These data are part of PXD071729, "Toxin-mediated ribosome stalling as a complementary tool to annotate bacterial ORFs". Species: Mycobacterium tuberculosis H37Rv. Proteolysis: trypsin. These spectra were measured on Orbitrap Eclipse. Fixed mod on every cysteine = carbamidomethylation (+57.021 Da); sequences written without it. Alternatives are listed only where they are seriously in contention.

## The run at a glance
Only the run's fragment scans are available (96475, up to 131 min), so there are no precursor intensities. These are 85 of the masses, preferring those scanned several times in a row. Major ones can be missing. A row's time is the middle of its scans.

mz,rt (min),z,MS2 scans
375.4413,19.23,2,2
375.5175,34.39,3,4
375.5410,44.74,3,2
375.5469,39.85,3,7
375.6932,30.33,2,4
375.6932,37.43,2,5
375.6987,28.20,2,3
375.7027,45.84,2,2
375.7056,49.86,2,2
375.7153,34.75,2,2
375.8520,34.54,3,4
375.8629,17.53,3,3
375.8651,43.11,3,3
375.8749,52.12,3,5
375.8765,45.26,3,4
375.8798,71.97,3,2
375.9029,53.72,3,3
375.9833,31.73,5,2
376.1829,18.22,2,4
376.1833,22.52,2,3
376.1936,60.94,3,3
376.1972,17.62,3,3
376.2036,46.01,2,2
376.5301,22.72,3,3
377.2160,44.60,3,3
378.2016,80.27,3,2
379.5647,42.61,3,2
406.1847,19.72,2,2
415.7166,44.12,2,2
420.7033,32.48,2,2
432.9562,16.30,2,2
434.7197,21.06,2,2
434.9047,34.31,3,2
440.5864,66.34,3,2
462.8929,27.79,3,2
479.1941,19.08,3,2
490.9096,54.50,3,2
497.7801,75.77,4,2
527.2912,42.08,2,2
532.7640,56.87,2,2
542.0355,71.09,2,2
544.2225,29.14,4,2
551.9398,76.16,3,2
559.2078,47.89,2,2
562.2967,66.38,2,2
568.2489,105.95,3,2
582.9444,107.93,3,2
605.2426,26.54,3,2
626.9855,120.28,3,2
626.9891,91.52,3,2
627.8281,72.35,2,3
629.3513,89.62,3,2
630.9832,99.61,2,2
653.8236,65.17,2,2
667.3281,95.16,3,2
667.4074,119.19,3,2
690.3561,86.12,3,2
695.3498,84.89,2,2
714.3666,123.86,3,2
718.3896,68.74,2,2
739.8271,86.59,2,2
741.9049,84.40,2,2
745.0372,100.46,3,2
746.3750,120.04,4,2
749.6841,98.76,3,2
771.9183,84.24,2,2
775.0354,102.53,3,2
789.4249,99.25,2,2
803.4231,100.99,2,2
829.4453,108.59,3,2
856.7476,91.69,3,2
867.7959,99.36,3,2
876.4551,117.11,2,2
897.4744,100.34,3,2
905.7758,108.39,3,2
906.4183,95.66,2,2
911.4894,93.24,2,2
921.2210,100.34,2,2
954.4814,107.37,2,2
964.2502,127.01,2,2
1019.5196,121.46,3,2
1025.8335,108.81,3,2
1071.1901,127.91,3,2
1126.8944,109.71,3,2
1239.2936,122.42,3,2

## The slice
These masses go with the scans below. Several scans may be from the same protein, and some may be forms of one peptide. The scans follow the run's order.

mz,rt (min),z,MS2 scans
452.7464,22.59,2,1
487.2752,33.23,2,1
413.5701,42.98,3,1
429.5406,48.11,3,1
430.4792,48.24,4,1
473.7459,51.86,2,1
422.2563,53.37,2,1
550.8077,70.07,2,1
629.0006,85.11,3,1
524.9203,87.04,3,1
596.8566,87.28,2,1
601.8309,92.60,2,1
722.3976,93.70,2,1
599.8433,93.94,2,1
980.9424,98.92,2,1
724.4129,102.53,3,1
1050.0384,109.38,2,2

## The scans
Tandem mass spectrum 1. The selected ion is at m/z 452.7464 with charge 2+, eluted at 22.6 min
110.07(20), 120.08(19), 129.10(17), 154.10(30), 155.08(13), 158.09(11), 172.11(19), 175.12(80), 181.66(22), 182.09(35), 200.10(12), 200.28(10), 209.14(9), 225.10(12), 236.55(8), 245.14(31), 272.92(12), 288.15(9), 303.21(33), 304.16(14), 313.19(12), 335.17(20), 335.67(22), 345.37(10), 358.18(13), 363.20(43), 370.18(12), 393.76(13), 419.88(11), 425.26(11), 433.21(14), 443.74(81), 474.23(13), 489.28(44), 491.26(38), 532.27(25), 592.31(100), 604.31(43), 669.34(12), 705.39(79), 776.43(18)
Explained peaks: 175.12: y1; 363.20: y3; 491.26: y4; 592.31: y5; 705.39: y6; 776.43: y7; 200.10: b2; 313.19: b3; 158.09: y1-NH3; 474.23: y4-NH3; 182.09: b2-H2O; 172.11: a2; 443.74: p-H2O++
Peptide call: QALTQTSR (confident)
Source protein: Probable helicase HelY (helY, P9WMR1)

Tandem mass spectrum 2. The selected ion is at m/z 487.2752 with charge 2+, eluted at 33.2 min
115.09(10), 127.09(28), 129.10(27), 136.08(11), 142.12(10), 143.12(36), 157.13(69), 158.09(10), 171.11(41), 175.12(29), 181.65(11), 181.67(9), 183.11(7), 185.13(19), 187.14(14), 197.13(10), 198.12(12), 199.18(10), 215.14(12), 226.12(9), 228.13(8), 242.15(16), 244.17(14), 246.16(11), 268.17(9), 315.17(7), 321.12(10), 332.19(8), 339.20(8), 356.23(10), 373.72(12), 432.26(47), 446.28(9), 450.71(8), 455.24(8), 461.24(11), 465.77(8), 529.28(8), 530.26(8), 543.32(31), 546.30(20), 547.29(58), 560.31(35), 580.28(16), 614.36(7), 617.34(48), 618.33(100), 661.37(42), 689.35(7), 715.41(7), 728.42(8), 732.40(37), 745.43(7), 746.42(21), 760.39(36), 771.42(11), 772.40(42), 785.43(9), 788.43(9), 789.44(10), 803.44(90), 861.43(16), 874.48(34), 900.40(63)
Explained peaks: 175.12: y1; 246.16: y2; 446.28: y4; 560.31: y5; 661.37: y6; 732.40: y7; 803.44: y8; 874.48: y9; 171.11: b2; 242.15: b3; 158.09: y1-NH3; 785.43: y8-H2O; 143.12: a2; 315.17: internal NSL
Peptide call: VAAATNSLAR (confident)
Source protein: Probable helicase HelY (helY, P9WMR1)
Probably mixed in: LTAEVENAK (2+, m/z 487.76): 215.14: b2; 332.19: y3; 461.24: y4; 689.35: y6; 760.39: y7; 861.43: y8

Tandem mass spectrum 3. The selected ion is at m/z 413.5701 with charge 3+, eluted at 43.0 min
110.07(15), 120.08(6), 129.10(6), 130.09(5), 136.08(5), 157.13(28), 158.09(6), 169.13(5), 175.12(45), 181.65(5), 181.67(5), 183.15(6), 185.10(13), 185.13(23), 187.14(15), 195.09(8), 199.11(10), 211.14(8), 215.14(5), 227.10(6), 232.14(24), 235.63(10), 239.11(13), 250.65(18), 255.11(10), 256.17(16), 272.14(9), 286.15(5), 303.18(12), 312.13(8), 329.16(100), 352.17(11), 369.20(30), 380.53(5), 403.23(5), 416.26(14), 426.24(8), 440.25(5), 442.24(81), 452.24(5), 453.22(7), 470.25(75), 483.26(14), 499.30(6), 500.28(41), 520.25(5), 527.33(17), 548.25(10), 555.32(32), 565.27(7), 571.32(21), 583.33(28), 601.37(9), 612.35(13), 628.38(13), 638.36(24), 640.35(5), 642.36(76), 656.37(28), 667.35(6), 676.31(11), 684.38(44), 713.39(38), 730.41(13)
Explained peaks: 175.12: y1; 232.14: y2; 369.20: y3; 185.10: y3++; 470.25: y4; 235.63: y4++; 583.33: y5; 684.38: y6; 329.16: b3; 442.24: b4; 555.32: b5; 656.37: b6; 158.09: y1-NH3; 352.17: y3-NH3; 452.24: y4-H2O; 453.22: y4-NH3; 667.35: y6-NH3; 312.13: b3-NH3; 638.36: b6-H2O; 527.33: a5; 628.38: a6; 187.14: internal IT-CO; 195.09: internal HG; 215.14: internal IT; 239.11: internal TH; 110.07: imm. H
Peptide call: RGDIITITHGR (confident)
Source protein: Probable helicase HelY (helY, P9WMR1)
Probably mixed in: LAAAPLDR (2+, m/z 413.74): 185.13: b2; 256.17: b3; 403.23: y3; 500.28: y4; 571.32: y5; 642.36: y6; 713.39: y7

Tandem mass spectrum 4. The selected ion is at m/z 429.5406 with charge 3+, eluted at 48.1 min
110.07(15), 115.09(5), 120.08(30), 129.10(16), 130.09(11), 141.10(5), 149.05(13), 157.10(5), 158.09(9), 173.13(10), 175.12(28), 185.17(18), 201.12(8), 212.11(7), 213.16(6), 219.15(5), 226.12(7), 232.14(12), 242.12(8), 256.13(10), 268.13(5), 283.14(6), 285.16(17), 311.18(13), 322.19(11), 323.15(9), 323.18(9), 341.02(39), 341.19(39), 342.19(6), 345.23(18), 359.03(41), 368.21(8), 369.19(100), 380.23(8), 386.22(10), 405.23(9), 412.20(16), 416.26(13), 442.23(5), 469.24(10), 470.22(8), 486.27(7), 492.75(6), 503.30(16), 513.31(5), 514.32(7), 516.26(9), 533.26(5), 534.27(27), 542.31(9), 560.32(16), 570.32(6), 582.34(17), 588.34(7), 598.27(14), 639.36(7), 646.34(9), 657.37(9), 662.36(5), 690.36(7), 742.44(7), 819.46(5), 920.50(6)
Explained peaks: 175.12: y1; 232.14: y2; 345.23: y3; 416.26: y4; 503.30: y5; 560.32: y6; 657.37: y7; 323.15: b3; 470.22: b4; 486.27: y5-NH3; 542.31: y6-H2O; 639.36: y7-H2O; 158.09: a2; 110.07: imm. H; 120.08: imm. F
Peptide call: GQHFCPGSALGR (confident)
Source protein: Mycocyclosin synthase (cyp121, P9WPP7)

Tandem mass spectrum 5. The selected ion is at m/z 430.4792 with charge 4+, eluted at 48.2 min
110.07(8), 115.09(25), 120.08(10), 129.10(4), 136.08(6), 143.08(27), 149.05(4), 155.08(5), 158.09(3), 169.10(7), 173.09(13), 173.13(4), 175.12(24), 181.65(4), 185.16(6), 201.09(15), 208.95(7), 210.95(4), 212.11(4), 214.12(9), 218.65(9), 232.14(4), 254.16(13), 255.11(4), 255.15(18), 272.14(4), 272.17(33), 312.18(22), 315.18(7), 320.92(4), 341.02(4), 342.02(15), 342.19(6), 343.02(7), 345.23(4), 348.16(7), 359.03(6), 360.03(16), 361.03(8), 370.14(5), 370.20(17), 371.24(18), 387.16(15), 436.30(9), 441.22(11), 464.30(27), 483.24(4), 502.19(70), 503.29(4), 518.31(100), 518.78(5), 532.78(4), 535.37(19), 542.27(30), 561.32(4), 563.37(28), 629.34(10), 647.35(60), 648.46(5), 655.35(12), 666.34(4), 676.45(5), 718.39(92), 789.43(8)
Explained peaks: 175.12: y1; 312.18: y2; 441.22: y3; 542.27: y4; 655.35: y5; 272.14: b2; 387.16: b3; 502.19: b4; 483.24: b8++; 532.78: b9++; 158.09: y1-NH3; 255.11: b2-NH3; 370.14: b3-NH3; 464.30: internal PRPL; 563.37: internal PRPLV; 676.45: internal PRPLVL; 110.07: imm. H
Peptide call: DRDDPRPLVLTEHR (confident)
Source protein: Probable helicase HelY (helY, P9WMR1)
Probably mixed in: AAAEFVPR (2+, m/z 430.74): 143.08: b2; 214.12: b3; 272.17: y2; 371.24: y3; 518.31: y4; 647.35: y5; 718.39: y6; 789.43: y7

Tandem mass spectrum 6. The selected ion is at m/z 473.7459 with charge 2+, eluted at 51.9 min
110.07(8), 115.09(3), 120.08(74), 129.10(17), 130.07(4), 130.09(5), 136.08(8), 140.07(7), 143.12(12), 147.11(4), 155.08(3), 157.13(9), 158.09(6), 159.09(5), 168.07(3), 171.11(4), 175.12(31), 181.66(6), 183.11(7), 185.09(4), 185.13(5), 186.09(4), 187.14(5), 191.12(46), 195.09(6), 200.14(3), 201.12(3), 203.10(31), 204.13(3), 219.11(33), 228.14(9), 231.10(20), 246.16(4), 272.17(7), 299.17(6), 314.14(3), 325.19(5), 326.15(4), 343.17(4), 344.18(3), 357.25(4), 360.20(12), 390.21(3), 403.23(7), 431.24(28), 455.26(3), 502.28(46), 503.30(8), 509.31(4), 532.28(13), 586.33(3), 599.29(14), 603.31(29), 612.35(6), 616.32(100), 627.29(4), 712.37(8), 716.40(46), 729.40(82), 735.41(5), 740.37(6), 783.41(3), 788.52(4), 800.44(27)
Explained peaks: 175.12: y1; 403.23: y3; 532.28: y4; 603.31: y5; 716.40: y6; 231.10: b2; 344.18: b3; 158.09: y1-NH3; 203.10: a2
Peptide call: TELAELDR (confident)
Source protein: Probable helicase HelY (helY, P9WMR1)
Probably mixed in: FALNAANAR (2+, m/z 474.26): 219.11: b2; 246.16: y2; 360.20: y3; 431.24: y4; 502.28: y5; 616.32: y6; 729.40: y7; 800.44: y8

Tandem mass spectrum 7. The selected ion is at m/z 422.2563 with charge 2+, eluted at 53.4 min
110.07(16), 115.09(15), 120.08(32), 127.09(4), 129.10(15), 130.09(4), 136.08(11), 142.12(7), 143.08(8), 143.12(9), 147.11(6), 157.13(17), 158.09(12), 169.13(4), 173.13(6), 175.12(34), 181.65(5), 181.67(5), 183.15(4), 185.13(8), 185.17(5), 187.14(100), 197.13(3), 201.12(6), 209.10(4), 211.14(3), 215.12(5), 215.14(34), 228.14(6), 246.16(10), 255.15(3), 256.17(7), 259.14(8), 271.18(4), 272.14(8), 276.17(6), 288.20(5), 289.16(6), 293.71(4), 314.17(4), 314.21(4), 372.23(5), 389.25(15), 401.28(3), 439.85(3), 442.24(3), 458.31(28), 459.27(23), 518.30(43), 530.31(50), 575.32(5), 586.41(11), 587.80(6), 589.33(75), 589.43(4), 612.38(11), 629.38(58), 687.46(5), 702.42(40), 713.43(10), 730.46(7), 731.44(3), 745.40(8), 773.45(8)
Explained peaks: 175.12: y1; 289.16: y3; 459.27: y5; 530.31: y6; 629.38: y7; 215.14: b2; 314.21: b3; 612.38: b7; 158.09: y1-NH3; 215.12: y2-NH3; 272.14: y3-NH3; 442.24: y5-NH3; 197.13: b2-H2O; 187.14: a2; 228.14: internal VAG
Peptide call: TLVAGIGGR (confident)
Source protein: RNA-binding protein KhpA (khpA, P9WFM7)

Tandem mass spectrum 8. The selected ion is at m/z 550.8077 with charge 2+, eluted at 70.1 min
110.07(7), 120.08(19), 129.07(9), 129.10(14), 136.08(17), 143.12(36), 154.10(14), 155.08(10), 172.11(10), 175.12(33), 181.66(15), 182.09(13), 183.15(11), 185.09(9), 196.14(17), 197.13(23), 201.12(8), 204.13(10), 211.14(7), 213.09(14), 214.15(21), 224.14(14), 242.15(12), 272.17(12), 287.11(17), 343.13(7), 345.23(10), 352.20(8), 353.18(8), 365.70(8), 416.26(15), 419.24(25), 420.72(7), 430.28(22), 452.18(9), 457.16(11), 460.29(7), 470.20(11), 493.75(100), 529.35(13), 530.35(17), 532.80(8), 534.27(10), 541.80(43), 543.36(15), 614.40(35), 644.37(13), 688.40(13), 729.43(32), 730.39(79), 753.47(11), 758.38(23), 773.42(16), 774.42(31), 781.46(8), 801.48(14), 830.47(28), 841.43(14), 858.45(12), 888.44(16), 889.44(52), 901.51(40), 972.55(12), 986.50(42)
Explained peaks: 175.12: y1; 430.28: y4; 543.36: y5; 614.40: y6; 729.43: y7; 830.47: y8; 901.51: y9; 972.55: y10; 182.09: b2-H2O; 172.11: a2; 541.80: p-H2O++
Peptide call: QAATDALAALR (confident)
Source protein: Probable helicase HelY (helY, P9WMR1)
Probably mixed in: IPDEDLAGLR (2+, m/z 549.79): 211.14: b2; 345.23: y3; 416.26: y4; 529.35: y5; 644.37: y6; 773.42: y7; 888.44: y8

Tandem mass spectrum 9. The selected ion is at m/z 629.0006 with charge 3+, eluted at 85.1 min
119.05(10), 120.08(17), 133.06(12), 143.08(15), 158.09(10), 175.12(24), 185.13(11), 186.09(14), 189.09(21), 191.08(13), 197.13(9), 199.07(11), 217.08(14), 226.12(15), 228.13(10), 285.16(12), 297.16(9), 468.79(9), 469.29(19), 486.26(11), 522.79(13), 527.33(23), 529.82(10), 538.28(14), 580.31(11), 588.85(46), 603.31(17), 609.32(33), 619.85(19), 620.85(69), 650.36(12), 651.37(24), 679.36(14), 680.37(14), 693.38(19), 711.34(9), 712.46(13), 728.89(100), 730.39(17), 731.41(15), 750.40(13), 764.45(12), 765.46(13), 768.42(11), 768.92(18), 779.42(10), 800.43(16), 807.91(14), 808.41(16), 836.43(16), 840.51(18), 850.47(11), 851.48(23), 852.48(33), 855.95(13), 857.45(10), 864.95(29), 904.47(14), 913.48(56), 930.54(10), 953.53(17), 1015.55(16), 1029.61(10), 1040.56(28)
Explained peaks: 175.12: y1; 529.82: y9++; 693.38: y12++; 750.40: y13++; 807.91: y14++; 857.45: y15++; 711.34: b7; 158.09: y1-NH3; 808.41: y14++ M+1
Peptide call: GIVDNPDDVRVDLITSR picked at isotope +1 (probable)
Source protein: RNA-binding protein KhpA (khpA, P9WFM7)

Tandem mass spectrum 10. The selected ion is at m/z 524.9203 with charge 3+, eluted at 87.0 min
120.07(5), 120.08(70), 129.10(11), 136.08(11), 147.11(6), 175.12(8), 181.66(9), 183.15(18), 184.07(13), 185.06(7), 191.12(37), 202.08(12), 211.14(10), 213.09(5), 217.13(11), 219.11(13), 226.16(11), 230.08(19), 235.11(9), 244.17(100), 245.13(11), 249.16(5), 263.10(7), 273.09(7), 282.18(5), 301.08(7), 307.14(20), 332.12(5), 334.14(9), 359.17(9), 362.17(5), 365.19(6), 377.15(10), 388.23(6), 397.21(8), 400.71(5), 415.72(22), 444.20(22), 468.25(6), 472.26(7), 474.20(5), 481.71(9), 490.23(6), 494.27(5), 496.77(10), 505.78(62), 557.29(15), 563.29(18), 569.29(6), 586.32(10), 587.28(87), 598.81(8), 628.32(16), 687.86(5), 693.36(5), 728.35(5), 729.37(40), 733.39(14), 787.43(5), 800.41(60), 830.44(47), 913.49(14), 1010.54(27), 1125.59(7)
Explained peaks: 147.11: y1; 307.14: y2; 444.20: y3; 557.29: y4; 628.32: y5; 729.37: y6; 365.19: y6++; 800.41: y7; 400.71: y7++; 913.49: y8; 1010.54: y9; 505.78: y9++; 1125.59: y10; 563.29: y10++; 598.81: y11++; 230.08: b2; 377.15: b3; 129.10: y1-H2O; 496.77: y9-H2O++; 202.08: a2; 183.15: internal PL-CO; 191.12: internal FA-CO; 211.14: internal PL; 213.09: internal DP; 219.11: internal FA; 235.11: internal DF-CO; 263.10: internal DF; 282.18: internal PLA; 334.14: internal DFA; 397.21: internal ADPL; 120.08: imm. F
Peptide call: NDFADPLATALHCK (confident)
Source protein: Mycocyclosin synthase (cyp121, P9WPP7)

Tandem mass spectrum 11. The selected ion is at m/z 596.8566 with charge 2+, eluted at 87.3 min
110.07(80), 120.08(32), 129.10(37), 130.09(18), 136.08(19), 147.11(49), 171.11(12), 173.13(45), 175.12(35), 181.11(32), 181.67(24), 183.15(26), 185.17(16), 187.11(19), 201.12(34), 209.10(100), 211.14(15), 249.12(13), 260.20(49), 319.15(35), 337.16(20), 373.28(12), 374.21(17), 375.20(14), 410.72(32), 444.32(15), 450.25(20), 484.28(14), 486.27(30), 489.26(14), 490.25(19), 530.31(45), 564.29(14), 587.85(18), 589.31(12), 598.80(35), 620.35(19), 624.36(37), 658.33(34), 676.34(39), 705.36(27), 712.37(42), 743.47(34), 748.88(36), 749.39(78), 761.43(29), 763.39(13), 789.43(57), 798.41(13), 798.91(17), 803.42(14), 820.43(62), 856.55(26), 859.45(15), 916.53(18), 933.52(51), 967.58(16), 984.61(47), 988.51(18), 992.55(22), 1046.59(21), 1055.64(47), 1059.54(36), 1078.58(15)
Explained peaks: 147.11: y1; 260.20: y2; 373.28: y3; 444.32: y4; 743.47: y7; 856.55: y8; 984.61: y9; 1055.64: y10; 209.10: b2; 337.16: b3; 450.25: b4; 620.35: b6; 749.39: b7; 375.20: b7++; 820.43: b8; 410.72: b8++; 933.52: b9; 1046.59: b10; 129.10: y1-H2O; 130.09: y1-NH3; 967.58: y9-NH3; 319.15: b3-H2O; 489.26: b5-H2O; 490.25: b5-NH3; 181.11: a2; 587.85: p-H2O++; 171.11: internal IG; 110.07: imm. H
Peptide call: HAQIGIEALLK (confident)
Source protein: Mycocyclosin synthase (cyp121, P9WPP7)
Probably mixed in: ARDFVSLVSGGVHAETEVGVAQR (4+, m/z 596.81): 175.12: y1; 374.21: y3; 530.31: y5; 589.31: b5; 676.34: b6; 789.43: b7; 988.51: y9; 1059.54: y10

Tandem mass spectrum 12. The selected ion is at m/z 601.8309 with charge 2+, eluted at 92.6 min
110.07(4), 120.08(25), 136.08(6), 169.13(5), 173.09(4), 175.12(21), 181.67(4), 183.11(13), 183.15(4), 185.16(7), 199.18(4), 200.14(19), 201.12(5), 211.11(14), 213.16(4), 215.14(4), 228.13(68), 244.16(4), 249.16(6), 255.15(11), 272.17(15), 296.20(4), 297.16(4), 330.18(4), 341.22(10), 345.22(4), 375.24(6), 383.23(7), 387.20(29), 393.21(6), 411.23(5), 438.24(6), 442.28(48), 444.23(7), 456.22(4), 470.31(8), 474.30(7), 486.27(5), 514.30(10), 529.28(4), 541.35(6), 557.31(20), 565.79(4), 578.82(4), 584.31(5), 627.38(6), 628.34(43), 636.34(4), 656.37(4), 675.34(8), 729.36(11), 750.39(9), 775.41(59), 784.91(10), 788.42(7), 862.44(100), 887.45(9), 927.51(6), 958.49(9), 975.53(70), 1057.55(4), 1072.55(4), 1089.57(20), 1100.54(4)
Explained peaks: 175.12: y1; 272.17: y2; 442.28: y4; 557.31: y5; 628.34: y6; 775.41: y7; 862.44: y8; 975.53: y9; 1089.57: y10; 228.13: b2; 341.22: b3; 255.15: y2-NH3; 958.49: y9-NH3; 1072.55: y10-NH3; 211.11: b2-NH3; 411.23: b4-NH3; 200.14: a2; 183.11: internal LS-H2O; 201.12: internal LS; 120.08: imm. F
Peptide call: INLSFADGLPR (confident)
Source protein: Mycocyclosin synthase (cyp121, P9WPP7)

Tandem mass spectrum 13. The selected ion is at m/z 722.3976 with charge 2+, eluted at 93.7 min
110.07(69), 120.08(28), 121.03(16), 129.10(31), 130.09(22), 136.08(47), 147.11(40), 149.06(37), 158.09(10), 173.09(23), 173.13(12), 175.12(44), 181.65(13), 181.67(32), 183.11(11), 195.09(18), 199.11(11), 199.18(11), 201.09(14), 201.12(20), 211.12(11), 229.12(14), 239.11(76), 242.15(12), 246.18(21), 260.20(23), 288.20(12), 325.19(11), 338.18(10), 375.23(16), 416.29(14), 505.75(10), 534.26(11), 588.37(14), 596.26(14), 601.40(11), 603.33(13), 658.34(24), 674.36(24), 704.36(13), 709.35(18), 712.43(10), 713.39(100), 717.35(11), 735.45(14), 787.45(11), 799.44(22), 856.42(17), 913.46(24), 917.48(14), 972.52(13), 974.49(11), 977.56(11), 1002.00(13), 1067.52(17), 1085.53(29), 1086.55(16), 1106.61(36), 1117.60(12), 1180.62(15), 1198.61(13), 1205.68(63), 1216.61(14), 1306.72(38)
Explained peaks: 147.11: y1; 246.18: y2; 416.29: y4; 588.37: y6; 735.45: y7; 977.56: y9; 1106.61: y10; 1205.68: y11; 1306.72: y12; 239.11: b2; 338.18: b3; 596.26: b5; 709.35: b6; 856.42: b7; 1085.53: b10; 1198.61: b11; 129.10: y1-H2O; 130.09: y1-NH3; 505.75: b9-H2O++; 1067.52: b10-H2O; 534.26: b10-H2O++; 1180.62: b11-H2O; 211.12: a2; 713.39: p-H2O++; 173.09: internal TA; 173.13: internal TV-CO; 183.11: internal TV-H2O; 201.12: internal TV; 229.12: internal VE; 242.15: internal AGL; 110.07: imm. H; 120.08: imm. F
Peptide call: HTVEELFTAGLVK (confident)
Source protein: Probable helicase HelY (helY, P9WMR1)

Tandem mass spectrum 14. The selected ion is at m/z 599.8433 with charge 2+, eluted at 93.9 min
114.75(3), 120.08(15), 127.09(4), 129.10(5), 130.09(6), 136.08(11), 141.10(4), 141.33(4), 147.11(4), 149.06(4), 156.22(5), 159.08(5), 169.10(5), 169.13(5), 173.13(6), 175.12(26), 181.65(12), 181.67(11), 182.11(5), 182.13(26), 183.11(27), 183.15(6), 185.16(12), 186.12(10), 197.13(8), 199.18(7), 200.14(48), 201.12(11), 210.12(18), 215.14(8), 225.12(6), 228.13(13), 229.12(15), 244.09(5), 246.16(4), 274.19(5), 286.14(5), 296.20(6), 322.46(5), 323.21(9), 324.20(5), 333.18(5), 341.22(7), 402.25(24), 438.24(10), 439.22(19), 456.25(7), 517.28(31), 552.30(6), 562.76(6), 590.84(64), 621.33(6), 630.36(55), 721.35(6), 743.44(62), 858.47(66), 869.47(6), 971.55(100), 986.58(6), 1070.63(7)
Explained peaks: 175.12: y1; 274.19: y2; 402.25: y3; 517.28: y4; 630.36: y5; 743.44: y6; 858.47: y7; 971.55: y8; 1070.63: y9; 228.13: b2; 341.22: b3; 456.25: b4; 210.12: b2-H2O; 323.21: b3-H2O; 324.20: b3-NH3; 438.24: b4-H2O; 439.22: b4-NH3; 552.30: b5-NH3; 200.14: a2; 590.84: p-H2O++; 201.12: internal LD-CO; 229.12: internal LD; 244.09: internal DQ
Peptide call: QVLDLLDQVR (confident)
Source protein: Probable helicase HelY (helY, P9WMR1)

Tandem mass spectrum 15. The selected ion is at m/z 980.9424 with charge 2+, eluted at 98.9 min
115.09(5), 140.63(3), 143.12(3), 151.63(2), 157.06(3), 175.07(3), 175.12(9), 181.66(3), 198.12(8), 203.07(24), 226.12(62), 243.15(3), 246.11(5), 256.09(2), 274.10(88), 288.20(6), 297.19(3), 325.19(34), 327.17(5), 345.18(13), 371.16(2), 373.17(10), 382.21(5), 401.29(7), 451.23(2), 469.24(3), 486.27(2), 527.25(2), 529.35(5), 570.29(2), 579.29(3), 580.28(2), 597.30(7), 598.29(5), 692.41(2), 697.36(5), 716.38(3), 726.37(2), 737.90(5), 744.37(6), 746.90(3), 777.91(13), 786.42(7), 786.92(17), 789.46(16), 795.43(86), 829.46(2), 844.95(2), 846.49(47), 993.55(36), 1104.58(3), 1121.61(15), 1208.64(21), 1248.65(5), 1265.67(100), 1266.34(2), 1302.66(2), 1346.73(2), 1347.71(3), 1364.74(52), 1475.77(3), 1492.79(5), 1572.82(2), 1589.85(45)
Explained peaks: -
Peptide call: none found
Seems to contain ions of: SDAVPQVGSQFGPYQLLR (2+, m/z 981.51): 175.12: y1; 203.07: b2; 274.10: b3; 288.20: y2; 373.17: b4; 401.29: y3; 529.35: y4; 692.41: y5; 697.36: b7; 789.46: y6; 846.49: y7; 993.55: y8; 1121.61: y9; 1208.64: y10; 1265.67: y11; 1364.74: y12; 1492.79: y13; 1589.85: y14

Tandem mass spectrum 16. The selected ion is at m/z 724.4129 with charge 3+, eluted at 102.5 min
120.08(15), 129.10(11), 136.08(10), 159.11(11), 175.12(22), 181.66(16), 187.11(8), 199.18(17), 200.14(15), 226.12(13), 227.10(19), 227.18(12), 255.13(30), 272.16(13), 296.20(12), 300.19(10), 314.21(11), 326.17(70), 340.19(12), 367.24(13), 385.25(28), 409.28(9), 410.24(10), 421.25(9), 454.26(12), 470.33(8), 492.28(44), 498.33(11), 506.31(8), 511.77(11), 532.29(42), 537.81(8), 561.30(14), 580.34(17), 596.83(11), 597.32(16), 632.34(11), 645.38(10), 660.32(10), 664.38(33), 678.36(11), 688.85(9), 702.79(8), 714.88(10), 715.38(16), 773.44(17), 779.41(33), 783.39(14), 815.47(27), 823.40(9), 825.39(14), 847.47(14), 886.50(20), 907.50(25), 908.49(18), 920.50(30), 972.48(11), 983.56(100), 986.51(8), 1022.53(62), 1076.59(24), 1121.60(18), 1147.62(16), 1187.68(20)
Explained peaks: 175.12: y1; 815.47: y7; 886.50: y8; 983.56: y9; 492.28: y9++; 537.81: b9++; 1187.68: b10; 200.14: a2; 226.12: internal PAG; 340.19: internal PEL
Peptide call: NLLHEKPELIPAGVEELLR picked at isotope +1 (probable)
Source protein: Mycocyclosin synthase (cyp121, P9WPP7)

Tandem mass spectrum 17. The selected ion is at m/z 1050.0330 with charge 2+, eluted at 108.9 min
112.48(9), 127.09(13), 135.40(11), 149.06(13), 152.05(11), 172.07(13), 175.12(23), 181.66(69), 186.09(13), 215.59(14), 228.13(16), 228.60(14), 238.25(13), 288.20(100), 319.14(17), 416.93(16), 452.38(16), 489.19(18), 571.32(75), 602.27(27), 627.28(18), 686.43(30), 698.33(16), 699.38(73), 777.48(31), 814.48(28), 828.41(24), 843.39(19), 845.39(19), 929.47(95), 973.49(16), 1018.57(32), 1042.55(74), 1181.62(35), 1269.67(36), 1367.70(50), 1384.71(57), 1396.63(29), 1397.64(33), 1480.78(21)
Explained peaks: 175.12: y1; 288.20: y2; 571.32: y5; 699.38: y7; 828.41: y8; 929.47: y9; 1042.55: y10; 1269.67: y12; 1384.71: y13; 489.19: b5; 602.27: b6; 698.33: b7-NH3; 186.09: internal AN; 228.13: internal NL
Peptide call: DTANSLLDNLITEGAPADLR (confident)
Source protein: Mycocyclosin synthase (cyp121, P9WPP7)

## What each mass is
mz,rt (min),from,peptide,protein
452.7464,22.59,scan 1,QALTQTSR,helY
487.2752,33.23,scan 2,VAAATNSLAR,helY
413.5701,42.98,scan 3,RGDIITITHGR,helY
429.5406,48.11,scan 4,GQHFCPGSALGR,cyp121
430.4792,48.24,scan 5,DRDDPRPLVLTEHR,helY
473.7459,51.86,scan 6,TELAELDR,helY
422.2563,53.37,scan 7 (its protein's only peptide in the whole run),TLVAGIGGR,khpA (rests on one peptide)
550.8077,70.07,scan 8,QAATDALAALR,helY
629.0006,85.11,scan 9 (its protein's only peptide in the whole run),GIVDNPDDVRVDLITSR picked at isotope +1,khpA (rests on one peptide)
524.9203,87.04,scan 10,NDFADPLATALHCK,cyp121
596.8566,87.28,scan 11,HAQIGIEALLK,cyp121
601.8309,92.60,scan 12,INLSFADGLPR,cyp121
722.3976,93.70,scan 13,HTVEELFTAGLVK,helY
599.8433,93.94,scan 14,QVLDLLDQVR,helY
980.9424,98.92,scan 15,unknown,-
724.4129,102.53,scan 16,NLLHEKPELIPAGVEELLR picked at isotope +1,cyp121
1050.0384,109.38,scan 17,DTANSLLDNLITEGAPADLR,cyp121

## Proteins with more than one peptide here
- Scans 1, 2, 3, 5, 6, 8, 13 and 14: 8 peptides of Probable helicase HelY (helY, P9WMR1). These scans cover residues 2-9, 353-365, 542-563, 576-589, 697-706, 797-804 and 868-877 of its 906 residues.
- Scans 4, 10, 11, 12, 16 and 17: 6 peptides of Mycocyclosin synthase (cyp121, P9WPP7). These scans cover residues 115-148, 257-286, 341-352 and 354-364 of its 396 residues.
- Scans 7 and 9: 2 peptides of RNA-binding protein KhpA (khpA, P9WFM7). These scans cover residues 15-31 and 61-69 of its 80 residues.